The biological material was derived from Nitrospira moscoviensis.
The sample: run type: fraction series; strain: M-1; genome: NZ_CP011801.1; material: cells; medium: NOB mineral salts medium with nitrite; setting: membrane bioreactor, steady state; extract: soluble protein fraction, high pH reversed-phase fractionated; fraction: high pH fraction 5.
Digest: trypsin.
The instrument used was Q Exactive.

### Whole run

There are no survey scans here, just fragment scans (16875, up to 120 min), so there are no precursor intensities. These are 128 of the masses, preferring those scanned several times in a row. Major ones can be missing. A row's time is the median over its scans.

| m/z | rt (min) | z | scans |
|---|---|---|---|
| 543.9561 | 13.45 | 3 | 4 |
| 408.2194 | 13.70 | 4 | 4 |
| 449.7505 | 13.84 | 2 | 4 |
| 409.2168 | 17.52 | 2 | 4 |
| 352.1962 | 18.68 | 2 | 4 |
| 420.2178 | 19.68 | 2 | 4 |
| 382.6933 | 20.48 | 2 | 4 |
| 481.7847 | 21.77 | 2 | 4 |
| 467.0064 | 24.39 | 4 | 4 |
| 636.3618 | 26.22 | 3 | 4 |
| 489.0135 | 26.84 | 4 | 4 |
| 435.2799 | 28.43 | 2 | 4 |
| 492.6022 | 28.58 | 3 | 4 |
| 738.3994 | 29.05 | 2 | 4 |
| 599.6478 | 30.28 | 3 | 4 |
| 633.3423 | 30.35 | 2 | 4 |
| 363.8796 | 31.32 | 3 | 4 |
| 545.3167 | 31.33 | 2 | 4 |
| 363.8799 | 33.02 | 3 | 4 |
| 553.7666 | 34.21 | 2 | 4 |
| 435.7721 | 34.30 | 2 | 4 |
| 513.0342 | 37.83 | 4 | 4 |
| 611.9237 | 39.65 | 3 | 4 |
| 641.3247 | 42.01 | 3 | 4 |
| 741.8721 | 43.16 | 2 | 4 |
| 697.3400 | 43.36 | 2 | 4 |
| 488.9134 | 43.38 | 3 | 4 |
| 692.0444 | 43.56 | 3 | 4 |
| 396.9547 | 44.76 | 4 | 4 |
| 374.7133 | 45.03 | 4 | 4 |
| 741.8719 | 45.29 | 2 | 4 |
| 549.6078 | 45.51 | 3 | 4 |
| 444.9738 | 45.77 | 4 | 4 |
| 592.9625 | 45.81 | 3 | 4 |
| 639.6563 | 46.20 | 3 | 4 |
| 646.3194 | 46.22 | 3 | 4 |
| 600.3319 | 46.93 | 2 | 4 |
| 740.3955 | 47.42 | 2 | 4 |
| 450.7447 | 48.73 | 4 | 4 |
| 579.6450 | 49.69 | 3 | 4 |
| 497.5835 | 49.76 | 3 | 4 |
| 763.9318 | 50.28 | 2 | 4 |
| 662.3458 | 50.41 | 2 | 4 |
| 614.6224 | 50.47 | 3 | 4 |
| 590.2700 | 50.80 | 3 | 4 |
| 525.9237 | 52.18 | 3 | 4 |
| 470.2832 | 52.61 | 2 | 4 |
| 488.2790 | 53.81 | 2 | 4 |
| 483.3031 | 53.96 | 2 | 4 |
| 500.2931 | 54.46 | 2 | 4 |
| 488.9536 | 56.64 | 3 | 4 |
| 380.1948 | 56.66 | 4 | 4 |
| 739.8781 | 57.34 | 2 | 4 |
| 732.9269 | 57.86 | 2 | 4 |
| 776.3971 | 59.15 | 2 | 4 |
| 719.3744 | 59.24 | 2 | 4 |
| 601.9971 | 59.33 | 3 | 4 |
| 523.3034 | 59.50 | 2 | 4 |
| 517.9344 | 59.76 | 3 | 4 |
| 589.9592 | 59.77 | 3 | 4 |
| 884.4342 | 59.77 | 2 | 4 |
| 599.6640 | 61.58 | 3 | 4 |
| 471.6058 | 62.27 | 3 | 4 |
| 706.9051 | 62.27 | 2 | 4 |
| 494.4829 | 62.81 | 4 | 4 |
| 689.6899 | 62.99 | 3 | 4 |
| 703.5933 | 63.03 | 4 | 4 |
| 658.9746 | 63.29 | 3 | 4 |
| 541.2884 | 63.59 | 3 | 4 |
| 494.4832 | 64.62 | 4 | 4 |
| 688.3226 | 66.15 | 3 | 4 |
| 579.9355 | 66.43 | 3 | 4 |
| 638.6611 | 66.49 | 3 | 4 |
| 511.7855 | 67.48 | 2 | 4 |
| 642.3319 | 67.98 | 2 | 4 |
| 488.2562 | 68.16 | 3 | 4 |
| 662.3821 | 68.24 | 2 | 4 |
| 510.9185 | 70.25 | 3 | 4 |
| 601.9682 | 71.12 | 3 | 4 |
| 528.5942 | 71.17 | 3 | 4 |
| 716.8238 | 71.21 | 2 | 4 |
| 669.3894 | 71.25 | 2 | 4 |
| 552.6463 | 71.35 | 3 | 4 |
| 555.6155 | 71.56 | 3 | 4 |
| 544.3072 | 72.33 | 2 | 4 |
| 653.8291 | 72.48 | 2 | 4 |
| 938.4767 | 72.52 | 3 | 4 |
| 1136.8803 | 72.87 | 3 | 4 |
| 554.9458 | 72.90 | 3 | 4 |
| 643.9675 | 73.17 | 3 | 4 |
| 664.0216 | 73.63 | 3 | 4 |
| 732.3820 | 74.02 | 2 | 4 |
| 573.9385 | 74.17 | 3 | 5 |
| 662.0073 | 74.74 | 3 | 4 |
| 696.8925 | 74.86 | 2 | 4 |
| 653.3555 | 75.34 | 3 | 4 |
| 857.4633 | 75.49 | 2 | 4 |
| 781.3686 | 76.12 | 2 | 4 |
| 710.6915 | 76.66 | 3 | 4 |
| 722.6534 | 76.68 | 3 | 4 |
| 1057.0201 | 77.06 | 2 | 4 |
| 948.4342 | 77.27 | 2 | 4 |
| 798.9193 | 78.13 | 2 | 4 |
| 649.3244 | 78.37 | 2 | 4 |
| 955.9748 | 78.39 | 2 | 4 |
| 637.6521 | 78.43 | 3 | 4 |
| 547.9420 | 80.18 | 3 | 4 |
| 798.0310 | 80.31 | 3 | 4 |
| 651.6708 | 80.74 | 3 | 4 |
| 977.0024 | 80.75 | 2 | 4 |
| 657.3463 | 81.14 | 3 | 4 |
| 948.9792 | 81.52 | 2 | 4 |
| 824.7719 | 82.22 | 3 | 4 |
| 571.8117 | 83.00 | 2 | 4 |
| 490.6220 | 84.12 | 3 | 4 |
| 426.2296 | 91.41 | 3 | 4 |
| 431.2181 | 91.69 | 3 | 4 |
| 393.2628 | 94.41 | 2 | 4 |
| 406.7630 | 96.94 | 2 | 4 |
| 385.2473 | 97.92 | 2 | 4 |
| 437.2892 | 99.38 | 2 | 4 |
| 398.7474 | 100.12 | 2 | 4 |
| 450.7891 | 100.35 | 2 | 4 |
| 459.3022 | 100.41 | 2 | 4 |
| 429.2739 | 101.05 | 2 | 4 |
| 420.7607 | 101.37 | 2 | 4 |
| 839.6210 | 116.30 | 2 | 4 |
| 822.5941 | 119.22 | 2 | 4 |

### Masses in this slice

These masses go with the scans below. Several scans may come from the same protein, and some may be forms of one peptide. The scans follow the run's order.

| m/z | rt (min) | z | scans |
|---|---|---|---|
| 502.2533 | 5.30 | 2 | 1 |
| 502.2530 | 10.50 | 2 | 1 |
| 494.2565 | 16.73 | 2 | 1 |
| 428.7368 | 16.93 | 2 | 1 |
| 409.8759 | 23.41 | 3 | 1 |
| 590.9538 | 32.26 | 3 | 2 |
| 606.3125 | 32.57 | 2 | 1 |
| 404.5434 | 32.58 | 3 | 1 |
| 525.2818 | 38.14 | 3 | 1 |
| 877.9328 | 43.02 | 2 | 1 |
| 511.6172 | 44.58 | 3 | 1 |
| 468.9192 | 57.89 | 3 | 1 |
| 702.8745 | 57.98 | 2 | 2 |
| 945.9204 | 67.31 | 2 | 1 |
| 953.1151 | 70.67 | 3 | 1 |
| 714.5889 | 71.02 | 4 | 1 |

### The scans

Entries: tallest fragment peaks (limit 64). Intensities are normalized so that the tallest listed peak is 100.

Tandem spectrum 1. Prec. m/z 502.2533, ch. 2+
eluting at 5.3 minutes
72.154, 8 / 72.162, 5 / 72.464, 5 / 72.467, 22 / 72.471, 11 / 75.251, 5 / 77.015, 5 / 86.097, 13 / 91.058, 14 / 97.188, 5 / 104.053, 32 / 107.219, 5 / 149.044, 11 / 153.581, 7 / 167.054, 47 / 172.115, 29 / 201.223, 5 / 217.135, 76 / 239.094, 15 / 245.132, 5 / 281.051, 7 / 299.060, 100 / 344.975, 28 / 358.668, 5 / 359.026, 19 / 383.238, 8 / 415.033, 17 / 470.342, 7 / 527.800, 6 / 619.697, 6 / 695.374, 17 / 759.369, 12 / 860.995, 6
Assignments: y3+ 383.238 | y6+ 759.369 | b2+ 245.132 | a2+ 217.135 | Imm-L/I 86.097 | Imm-M 104.053
Proposed sequence: MITQM(+15.99)HVK
Est. probability: 0.80
Other contenders: something unlisted 0.20
Source protein: BFN domain-containing protein (NITMOv2_1764, A0A0K2GBD7), if the peptide is right

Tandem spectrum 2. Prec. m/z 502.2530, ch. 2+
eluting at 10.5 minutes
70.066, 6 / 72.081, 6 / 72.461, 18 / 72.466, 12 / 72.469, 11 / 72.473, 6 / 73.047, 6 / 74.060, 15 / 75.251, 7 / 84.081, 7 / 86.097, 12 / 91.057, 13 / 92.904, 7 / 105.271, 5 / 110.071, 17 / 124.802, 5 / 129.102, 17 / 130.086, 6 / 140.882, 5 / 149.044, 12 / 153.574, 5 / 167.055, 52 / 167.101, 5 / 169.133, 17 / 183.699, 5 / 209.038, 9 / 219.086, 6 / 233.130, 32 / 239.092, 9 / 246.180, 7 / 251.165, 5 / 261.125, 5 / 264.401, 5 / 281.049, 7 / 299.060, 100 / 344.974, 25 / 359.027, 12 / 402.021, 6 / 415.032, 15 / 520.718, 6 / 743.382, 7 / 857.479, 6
Assignments: y2+ 246.180 | y6+ 743.382 | b2+ 261.125 | y1-H2O+ 129.102 | y1-NH3+ 130.086 | a2+ 233.130 | Imm-V 72.081 | Imm-T 74.060 | Imm-K-NH3 84.081 | Imm-L/I 86.097 | Imm-H 110.071
Proposed sequence: M(+15.99)ITQMHVK
Est. probability: 0.90
Source protein: BFN domain-containing protein (NITMOv2_1764, A0A0K2GBD7)

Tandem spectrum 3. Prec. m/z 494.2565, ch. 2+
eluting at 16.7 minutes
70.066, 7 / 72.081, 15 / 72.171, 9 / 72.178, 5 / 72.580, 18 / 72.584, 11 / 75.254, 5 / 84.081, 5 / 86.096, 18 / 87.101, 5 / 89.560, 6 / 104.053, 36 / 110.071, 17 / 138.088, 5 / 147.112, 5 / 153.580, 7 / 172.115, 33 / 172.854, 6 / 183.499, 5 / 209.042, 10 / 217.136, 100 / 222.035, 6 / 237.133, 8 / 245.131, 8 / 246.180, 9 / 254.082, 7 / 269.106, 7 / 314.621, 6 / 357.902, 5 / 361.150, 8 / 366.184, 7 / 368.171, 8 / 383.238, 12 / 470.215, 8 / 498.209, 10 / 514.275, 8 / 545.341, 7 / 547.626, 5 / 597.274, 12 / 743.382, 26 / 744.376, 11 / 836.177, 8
Compared with scan 2, the neutral mass is about 15.99 Da lighter. Recurring here: scan 2's y2+ and y6+. Moved by the same mass: scan 2's b2+ to 245.131.
Assignments: y1+ 147.112 | y2+ 246.180 | y3+ 383.238 | y4+ 514.275 | y6+ 743.382 | b2+ 245.131 | a2+ 217.136 | HV internal 237.133 | MH internal 269.106 | TQM internal 361.150 | MHV internal 368.171 | TQMH internal 498.209 | Imm-V 72.081 | Imm-K-NH3 84.081 | Imm-L/I 86.096 | Imm-M 104.053 | Imm-H 110.071
Proposed sequence: MITQMHVK
Est. probability: 0.99
Source protein: BFN domain-containing protein (NITMOv2_1764, A0A0K2GBD7)

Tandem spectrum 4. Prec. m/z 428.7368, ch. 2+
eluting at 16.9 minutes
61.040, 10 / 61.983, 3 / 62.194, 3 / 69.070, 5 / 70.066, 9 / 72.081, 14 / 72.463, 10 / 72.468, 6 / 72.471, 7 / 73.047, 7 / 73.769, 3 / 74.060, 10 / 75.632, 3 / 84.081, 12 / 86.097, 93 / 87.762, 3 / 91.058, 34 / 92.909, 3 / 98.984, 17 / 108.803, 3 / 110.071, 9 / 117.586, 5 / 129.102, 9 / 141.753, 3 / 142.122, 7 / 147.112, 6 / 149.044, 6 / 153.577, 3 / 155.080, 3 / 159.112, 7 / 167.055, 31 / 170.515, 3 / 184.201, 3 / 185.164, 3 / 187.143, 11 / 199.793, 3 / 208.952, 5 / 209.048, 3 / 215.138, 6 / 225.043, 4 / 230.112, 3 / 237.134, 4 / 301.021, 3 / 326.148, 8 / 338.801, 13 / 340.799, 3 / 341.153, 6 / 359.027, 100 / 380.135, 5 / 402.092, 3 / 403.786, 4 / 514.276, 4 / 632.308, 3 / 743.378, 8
Relative to scan 3, this peptide measures about 131.04 Da lighter. Recurring here: scan 3's y1+, y4+ and y6+.
Assignments: y1+ 147.112 | y4+ 514.276 | y6+ 743.378 | b2+ 215.138 | y1-H2O+ 129.102 | a2+ 187.143 | Imm-V 72.081 | Imm-T 74.060 | Imm-K-NH3 84.081 | Imm-L/I 86.097 | Imm-H 110.071
Proposed sequence: ITQMHVK
Est. probability: 0.90
Source protein: BFN domain-containing protein (NITMOv2_1764, A0A0K2GBD7)

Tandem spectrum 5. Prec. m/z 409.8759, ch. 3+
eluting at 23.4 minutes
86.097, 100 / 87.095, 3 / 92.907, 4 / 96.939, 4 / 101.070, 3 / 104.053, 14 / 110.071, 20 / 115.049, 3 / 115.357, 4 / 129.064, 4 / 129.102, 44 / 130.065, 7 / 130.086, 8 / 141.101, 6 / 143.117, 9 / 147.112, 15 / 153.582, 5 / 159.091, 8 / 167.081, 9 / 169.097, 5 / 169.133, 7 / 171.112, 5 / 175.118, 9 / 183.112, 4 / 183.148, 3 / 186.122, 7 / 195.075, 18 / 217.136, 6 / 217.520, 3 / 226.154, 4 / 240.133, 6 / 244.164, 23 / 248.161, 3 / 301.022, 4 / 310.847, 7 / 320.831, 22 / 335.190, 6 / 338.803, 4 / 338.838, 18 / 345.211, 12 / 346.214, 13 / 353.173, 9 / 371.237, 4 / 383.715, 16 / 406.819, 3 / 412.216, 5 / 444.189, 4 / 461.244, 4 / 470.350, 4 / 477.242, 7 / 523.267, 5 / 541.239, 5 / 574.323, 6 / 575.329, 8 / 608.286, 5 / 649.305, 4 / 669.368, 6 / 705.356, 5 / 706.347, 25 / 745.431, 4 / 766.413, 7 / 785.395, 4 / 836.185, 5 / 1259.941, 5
Assignments: y1+ 147.112 | y2+ 244.164 | y6+ 669.368 | y6++ 335.190 | y7+ 766.413 | y7++ 383.715 | y1-H2O+ 129.102 | y1-NH3+ 130.086 | y2-H2O+ 226.154 | b4-H2O+ 444.189 | b5-H2O+ 541.239 | Imm-M 104.053 | Imm-W 159.091
Proposed sequence: EM(+15.99)GKPPAAWPK
Est. probability: 0.90
Source protein: Elongation factor Ts (tsf, A0A0K2GC36)

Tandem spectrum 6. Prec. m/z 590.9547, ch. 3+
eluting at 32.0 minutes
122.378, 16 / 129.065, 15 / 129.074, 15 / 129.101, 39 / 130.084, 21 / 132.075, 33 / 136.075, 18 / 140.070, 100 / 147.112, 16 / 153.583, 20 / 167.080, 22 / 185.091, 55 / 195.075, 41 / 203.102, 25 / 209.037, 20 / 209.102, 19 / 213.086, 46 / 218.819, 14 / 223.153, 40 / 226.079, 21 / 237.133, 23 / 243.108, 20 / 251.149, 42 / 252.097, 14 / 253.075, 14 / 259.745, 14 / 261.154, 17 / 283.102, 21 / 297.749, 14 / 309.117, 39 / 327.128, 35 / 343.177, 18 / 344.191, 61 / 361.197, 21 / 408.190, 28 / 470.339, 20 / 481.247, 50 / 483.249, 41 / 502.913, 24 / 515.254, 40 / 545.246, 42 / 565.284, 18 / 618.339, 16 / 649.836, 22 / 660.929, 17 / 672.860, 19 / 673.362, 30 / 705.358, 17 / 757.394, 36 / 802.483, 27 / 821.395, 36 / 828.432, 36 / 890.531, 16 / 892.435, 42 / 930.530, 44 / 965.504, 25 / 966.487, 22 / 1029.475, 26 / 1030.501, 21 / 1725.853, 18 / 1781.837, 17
Assignments: y1+ 147.112 | y3+ 261.154 | y4+ 408.190 | y5+ 545.246 | y7+ 821.395 | y8+ 892.435 | y9+ 1029.475 | y9++ 515.254 | y12++ 649.836 | y1-H2O+ 129.101 | y1-NH3+ 130.084 | y4-CH4SO+ 344.191 | y5-CH4SO+ 481.247 | y7-CH4SO+ 757.394 | y8-CH4SO+ 828.432 | y9-CH4SO++ 483.249 | y13-NH3++ 705.358 | b2-H2O+ 213.086 | b3-H2O+ 327.128 | a2+ 203.102 | Imm-Y 136.075
Proposed sequence: ETNQGLVHAYIHM(+15.99)GGK
Est. probability: 0.99
Source protein: Elongation factor Ts (tsf, A0A0K2GC36)

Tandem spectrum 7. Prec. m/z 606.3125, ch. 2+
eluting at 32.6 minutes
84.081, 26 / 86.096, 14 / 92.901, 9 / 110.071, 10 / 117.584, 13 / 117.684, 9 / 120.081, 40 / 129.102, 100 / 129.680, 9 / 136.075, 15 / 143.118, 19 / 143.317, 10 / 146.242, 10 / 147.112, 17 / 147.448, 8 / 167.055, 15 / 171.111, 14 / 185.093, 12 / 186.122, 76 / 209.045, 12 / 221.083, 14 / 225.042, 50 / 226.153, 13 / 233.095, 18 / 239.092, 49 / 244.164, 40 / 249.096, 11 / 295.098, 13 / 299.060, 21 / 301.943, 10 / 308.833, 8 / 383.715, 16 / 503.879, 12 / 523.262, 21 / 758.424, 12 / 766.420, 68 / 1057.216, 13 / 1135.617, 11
Compared with scan 5, this peptide measures about 16.00 Da lighter. Recurring here: scan 5's y1+, y2+, y7+ and y7++.
Assignments: y1+ 147.112 | y2+ 244.164 | y7+ 766.420 | y7++ 383.715 | y1-H2O+ 129.102 | y2-H2O+ 226.153 | a2+ 233.095 | Imm-K-NH3 84.081
Proposed sequence: EMGKPPAAWPK
Est. probability: 0.90
Source protein: Elongation factor Ts (tsf, A0A0K2GC36)

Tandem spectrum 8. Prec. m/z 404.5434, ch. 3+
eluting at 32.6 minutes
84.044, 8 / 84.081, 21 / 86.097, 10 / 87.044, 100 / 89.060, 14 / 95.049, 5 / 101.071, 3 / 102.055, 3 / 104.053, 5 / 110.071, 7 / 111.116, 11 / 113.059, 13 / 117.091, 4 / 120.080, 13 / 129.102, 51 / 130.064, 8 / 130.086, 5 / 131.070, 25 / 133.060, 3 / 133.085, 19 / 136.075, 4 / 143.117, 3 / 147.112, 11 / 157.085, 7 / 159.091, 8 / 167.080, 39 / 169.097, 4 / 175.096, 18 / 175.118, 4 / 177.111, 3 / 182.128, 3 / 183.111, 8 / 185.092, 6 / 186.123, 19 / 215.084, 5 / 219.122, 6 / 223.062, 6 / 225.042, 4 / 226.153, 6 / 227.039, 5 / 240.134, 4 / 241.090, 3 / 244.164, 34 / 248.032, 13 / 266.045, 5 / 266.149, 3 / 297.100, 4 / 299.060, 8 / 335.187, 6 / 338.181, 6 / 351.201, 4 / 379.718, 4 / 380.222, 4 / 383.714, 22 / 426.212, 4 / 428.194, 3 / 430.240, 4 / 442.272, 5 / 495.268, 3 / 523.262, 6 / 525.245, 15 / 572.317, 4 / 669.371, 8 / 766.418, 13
The same neutral mass as scan 7, at another charge and at about the same time. The peaks in common include that scan's y1+, y2+, y7+ and y7++.
Assignments: y1+ 147.112 | y2+ 244.164 | y3+ 430.240 | y5+ 572.317 | y6+ 669.371 | y6++ 335.187 | y7+ 766.418 | y7++ 383.714 | y1-H2O+ 129.102 | y1-NH3+ 130.086 | y2-H2O+ 226.153 | b4-H2O+ 428.194 | b5-H2O+ 525.245 | a1+ 102.055 | PAA internal 240.134 | PPA internal 266.149 | PAAW internal 426.212 | PPAAW internal 523.262 | Imm-E-H2O 84.044 | Imm-K-NH3 84.081 | Imm-M 104.053 | Imm-W 159.091
Proposed sequence: EMGKPPAAWPK
Est. probability: 0.99
Source protein: Elongation factor Ts (tsf, A0A0K2GC36)

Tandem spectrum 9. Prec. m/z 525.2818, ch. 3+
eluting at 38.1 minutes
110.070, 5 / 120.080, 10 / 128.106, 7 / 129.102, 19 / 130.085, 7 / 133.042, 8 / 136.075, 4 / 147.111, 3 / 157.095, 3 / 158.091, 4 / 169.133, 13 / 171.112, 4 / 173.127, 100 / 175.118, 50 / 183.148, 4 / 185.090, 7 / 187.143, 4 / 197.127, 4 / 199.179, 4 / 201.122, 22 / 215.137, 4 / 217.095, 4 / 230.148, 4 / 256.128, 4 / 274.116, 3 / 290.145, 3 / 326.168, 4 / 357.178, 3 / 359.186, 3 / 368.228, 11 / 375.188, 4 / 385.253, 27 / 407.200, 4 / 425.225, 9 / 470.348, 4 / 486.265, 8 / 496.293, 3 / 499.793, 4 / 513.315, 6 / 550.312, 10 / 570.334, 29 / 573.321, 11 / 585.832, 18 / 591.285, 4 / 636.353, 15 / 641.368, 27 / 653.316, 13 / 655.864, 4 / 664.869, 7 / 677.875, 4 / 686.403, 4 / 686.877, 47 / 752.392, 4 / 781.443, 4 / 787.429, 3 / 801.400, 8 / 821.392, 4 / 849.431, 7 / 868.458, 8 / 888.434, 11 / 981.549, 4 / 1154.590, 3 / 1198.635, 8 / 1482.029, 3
Assignments: y1+ 175.118 | y3+ 385.253 | y4+ 513.315 | y5+ 570.334 | y6+ 641.368 | y7+ 801.400 | y8+ 888.434 | b2+ 230.148 | b3+ 359.186 | b5+ 573.321 | b6+ 686.403 | y1-NH3+ 158.091 | y3-NH3+ 368.228 | y4-NH3+ 496.293 | y11-NH3+ 1198.635 | Imm-C(cam) 133.042
Proposed sequence: TKETLLSC(+57.02)AGQPIR
Est. probability: 0.99
Source protein: Lipoprotein (NITMOv2_3000, A0A0K2GEN5)

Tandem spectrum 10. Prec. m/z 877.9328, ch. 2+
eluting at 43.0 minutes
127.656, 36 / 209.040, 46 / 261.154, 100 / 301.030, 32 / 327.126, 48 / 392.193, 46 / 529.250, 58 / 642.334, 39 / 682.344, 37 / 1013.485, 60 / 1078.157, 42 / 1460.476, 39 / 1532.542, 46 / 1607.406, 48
Relative to scan 6, the neutral mass is about 15.99 Da lighter. Shared peaks include scan 6's y3+. Shifted by that mass: that scan's y4+ to 392.193, y5+ to 529.250, y9+ to 1013.485.
Assignments: y3+ 261.154 | y4+ 392.193 | y5+ 529.250 | y6+ 642.334 | y9+ 1013.485 | b12++ 682.344 | b3-H2O+ 327.126
Proposed sequence: ETNQGLVHAYIHMGGK
Est. probability: 0.90
Source protein: Elongation factor Ts (tsf, A0A0K2GC36)

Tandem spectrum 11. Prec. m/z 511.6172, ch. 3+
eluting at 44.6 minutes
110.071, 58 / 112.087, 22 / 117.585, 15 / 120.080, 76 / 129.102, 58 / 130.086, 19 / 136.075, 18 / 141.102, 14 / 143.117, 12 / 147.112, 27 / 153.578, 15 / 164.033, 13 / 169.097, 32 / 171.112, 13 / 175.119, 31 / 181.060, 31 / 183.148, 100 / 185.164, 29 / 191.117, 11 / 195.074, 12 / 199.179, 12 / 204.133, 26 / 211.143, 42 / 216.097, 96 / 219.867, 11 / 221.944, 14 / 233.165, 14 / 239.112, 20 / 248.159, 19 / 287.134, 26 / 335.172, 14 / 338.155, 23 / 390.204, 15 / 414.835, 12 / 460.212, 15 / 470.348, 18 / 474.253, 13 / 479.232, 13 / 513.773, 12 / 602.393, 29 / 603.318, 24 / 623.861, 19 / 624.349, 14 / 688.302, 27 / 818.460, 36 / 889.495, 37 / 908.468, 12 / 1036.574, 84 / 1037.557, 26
Assignments: y1+ 147.112 | y5+ 602.393 | y7+ 818.460 | y8+ 889.495 | y9+ 1036.574 | y11++ 623.861 | b2+ 216.097 | b3+ 287.134 | y1-H2O+ 129.102 | y1-NH3+ 130.086 | Imm-R-NH3 112.087 | Imm-F 120.080
Proposed sequence: SQAPIFASESVIRK
Est. probability: 0.99
Source protein: BFN domain-containing protein (NITMOv2_1764, A0A0K2GBD7)

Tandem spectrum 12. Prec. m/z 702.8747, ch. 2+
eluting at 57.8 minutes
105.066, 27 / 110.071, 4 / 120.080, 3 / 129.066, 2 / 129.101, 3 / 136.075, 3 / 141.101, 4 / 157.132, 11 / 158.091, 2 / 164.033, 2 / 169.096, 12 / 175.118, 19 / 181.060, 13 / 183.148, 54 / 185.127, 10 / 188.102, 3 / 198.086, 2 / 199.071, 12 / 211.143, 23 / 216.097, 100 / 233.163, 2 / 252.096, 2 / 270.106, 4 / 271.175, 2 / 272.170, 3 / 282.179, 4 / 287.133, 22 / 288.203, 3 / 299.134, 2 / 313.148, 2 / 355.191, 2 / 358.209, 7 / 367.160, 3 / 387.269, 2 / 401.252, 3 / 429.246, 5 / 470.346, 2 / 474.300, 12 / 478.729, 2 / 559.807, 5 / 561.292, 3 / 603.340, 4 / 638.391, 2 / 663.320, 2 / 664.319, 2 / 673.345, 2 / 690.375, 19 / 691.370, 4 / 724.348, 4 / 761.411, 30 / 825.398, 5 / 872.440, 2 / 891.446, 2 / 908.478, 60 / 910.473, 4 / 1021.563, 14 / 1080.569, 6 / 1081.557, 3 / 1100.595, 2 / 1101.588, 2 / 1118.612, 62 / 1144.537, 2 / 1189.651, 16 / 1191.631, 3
Against scan 11, the neutral mass is about 128.09 Da lighter. Recurring here: scan 11's b2+ and b3+. Moved by the same mass, divided by the ion's charge: that scan's y5+ to 474.300 (y4+ here), y7+ to 690.375 (y6+ here), y8+ to 761.411 (y7+ here), y9+ to 908.478 (y8+ here), y11++ to 559.807 (y10++ here).
Assignments: y1+ 175.118 | y2+ 288.203 | y3+ 387.269 | y4+ 474.300 | y5+ 603.340 | y6+ 690.375 | y7+ 761.411 | y8+ 908.478 | y9+ 1021.563 | y10+ 1118.612 | y10++ 559.807 | y11+ 1189.651 | b2+ 216.097 | b3+ 287.133 | y1-NH3+ 158.091 | y2-NH3+ 271.175 | y6-NH3+ 673.345 | y8-NH3+ 891.446 | y10-H2O+ 1100.595 | y10-NH3+ 1101.588 | b2-H2O+ 198.086 | b2-NH3+ 199.071 | b3-NH3+ 270.106 | b4-NH3+ 367.160 | a2+ 188.102 | AP-CO internal 141.101 | AP internal 169.096 | PI-CO internal 183.148 | PI internal 211.143 | API internal 282.179 | PIF internal 358.209 | APIF internal 429.246 | Imm-F 120.080
Proposed sequence: SQAPIFASESVIR
Est. probability: 0.99
Source protein: BFN domain-containing protein (NITMOv2_1764, A0A0K2GBD7)

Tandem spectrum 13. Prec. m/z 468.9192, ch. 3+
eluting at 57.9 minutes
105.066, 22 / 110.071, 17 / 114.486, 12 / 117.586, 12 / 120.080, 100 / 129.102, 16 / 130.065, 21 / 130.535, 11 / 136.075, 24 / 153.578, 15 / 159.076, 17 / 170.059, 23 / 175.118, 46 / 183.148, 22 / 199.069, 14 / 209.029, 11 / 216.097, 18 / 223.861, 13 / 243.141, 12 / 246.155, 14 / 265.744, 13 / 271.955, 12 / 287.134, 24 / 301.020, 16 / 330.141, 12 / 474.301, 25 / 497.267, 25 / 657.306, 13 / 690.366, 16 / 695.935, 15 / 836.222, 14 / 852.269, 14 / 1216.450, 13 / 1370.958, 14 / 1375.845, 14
Same neutral mass as scan 12, at another charge and at about the same time. The peaks in common include that scan's b2+, b3+, y1+, y4+ and y6+.
Assignments: y1+ 175.118 | y4+ 474.301 | y6+ 690.366 | b2+ 216.097 | b3+ 287.134 | b5+ 497.267 | b2-NH3+ 199.069 | Imm-F 120.080
Proposed sequence: SQAPIFASESVIR
Est. probability: 0.99
Source protein: BFN domain-containing protein (NITMOv2_1764, A0A0K2GBD7)

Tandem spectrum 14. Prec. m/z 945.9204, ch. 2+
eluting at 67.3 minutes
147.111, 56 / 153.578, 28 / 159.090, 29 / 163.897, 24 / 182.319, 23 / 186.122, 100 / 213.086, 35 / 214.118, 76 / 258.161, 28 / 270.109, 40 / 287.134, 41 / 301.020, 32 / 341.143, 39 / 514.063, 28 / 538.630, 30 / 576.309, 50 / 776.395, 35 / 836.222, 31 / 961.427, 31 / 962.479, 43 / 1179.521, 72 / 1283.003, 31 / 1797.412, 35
Assignments: y1+ 147.111 | y5+ 576.309 | y7+ 776.395 | y8+ 962.479 | y10+ 1179.521 | b2+ 214.118 | a2+ 186.122 | PD internal 213.086 | GPD internal 270.109 | QTG internal 287.134 | PDQ internal 341.143 | Imm-W 159.090
Proposed sequence: NVGPDQTGC(+57.02)WAEGSWVK
Est. probability: 0.90
Source protein: Uncharacterized protein (NITMOv2_2902, A0A0K2GEC9)

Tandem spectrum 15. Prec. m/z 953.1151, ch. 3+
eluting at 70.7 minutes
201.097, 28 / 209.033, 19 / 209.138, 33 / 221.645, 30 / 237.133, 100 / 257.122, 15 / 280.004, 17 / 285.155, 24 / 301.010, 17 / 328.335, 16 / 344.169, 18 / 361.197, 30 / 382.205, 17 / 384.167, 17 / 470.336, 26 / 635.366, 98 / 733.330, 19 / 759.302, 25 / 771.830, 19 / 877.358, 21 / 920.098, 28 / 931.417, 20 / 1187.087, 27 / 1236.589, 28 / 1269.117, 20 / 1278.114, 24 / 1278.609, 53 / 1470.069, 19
Assignments: y12++ 635.366 | y22++ 1236.589 | b2+ 237.133 | b3+ 384.167 | b6-H2O+ 759.302 | a2+ 209.138
Proposed sequence: VHM(+15.99)TYEDSEYTVDSRPSDAIALALR as its M+2 isotope
Est. probability: 0.60
Other contenders: something unlisted 0.40
Source protein: BFN domain-containing protein (NITMOv2_1764, A0A0K2GBD7), if the peptide is right

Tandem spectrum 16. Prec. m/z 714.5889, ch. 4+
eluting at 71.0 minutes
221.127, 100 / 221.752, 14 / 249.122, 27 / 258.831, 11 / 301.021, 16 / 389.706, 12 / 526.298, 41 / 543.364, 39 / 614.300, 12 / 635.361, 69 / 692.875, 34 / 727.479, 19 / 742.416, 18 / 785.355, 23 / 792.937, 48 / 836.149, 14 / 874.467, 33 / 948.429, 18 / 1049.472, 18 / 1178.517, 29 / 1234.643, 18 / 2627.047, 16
Assignments: y5+ 543.364 | y7+ 727.479 | y12++ 635.361 | y13++ 692.875 | y14++ 742.416 | y15++ 792.937 | y16++ 874.467
Proposed sequence: VHM(+15.99)TYEDSEYTVDSRPSDAIALALR
Est. probability: 0.90
Source protein: BFN domain-containing protein (NITMOv2_1764, A0A0K2GBD7)

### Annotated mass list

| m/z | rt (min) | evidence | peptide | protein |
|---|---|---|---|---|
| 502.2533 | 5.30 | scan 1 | MITQM(+15.99)HVK (uncertain) | BFN domain-containing protein (A0A0K2GBD7), if the peptide is right |
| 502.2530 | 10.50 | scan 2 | M(+15.99)ITQMHVK | BFN domain-containing protein (A0A0K2GBD7) |
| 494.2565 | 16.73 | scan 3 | MITQMHVK | BFN domain-containing protein (A0A0K2GBD7) |
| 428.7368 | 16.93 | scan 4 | ITQMHVK | BFN domain-containing protein (A0A0K2GBD7) |
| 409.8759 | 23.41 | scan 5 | EM(+15.99)GKPPAAWPK | tsf |
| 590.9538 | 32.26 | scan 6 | ETNQGLVHAYIHM(+15.99)GGK | tsf |
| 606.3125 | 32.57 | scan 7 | EMGKPPAAWPK | tsf |
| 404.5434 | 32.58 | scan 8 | EMGKPPAAWPK | tsf |
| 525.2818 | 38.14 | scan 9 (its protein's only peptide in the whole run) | TKETLLSC(+57.02)AGQPIR | Lipoprotein (A0A0K2GEN5) (rests on one peptide) |
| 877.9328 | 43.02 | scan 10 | ETNQGLVHAYIHMGGK | tsf |
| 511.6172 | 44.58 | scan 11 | SQAPIFASESVIRK | BFN domain-containing protein (A0A0K2GBD7) |
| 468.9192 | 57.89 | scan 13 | SQAPIFASESVIR | BFN domain-containing protein (A0A0K2GBD7) |
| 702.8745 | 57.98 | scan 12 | SQAPIFASESVIR | BFN domain-containing protein (A0A0K2GBD7) |
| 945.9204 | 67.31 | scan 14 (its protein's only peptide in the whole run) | NVGPDQTGC(+57.02)WAEGSWVK | Uncharacterized protein (A0A0K2GEC9) (rests on one peptide) |
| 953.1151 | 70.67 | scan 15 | VHM(+15.99)TYEDSEYTVDSRPSDAIALALR as its M+2 isotope (uncertain) | BFN domain-containing protein (A0A0K2GBD7), if the peptide is right |
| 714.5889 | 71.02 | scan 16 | VHM(+15.99)TYEDSEYTVDSRPSDAIALALR | BFN domain-containing protein (A0A0K2GBD7) |

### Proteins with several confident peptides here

- Scans 2, 3, 4, 11, 12, 13 and 16: 5 peptides of BFN domain-containing protein (NITMOv2_1764, A0A0K2GBD7). These scans cover residues 1-8 and 90-128 of its 151 residues. Scans 1 and 15 may belong here too.
- Scans 5, 6, 7, 8 and 10: 2 peptides of Elongation factor Ts (tsf, A0A0K2GC36). These scans cover residues 55-70 and 132-142 of its 198 residues.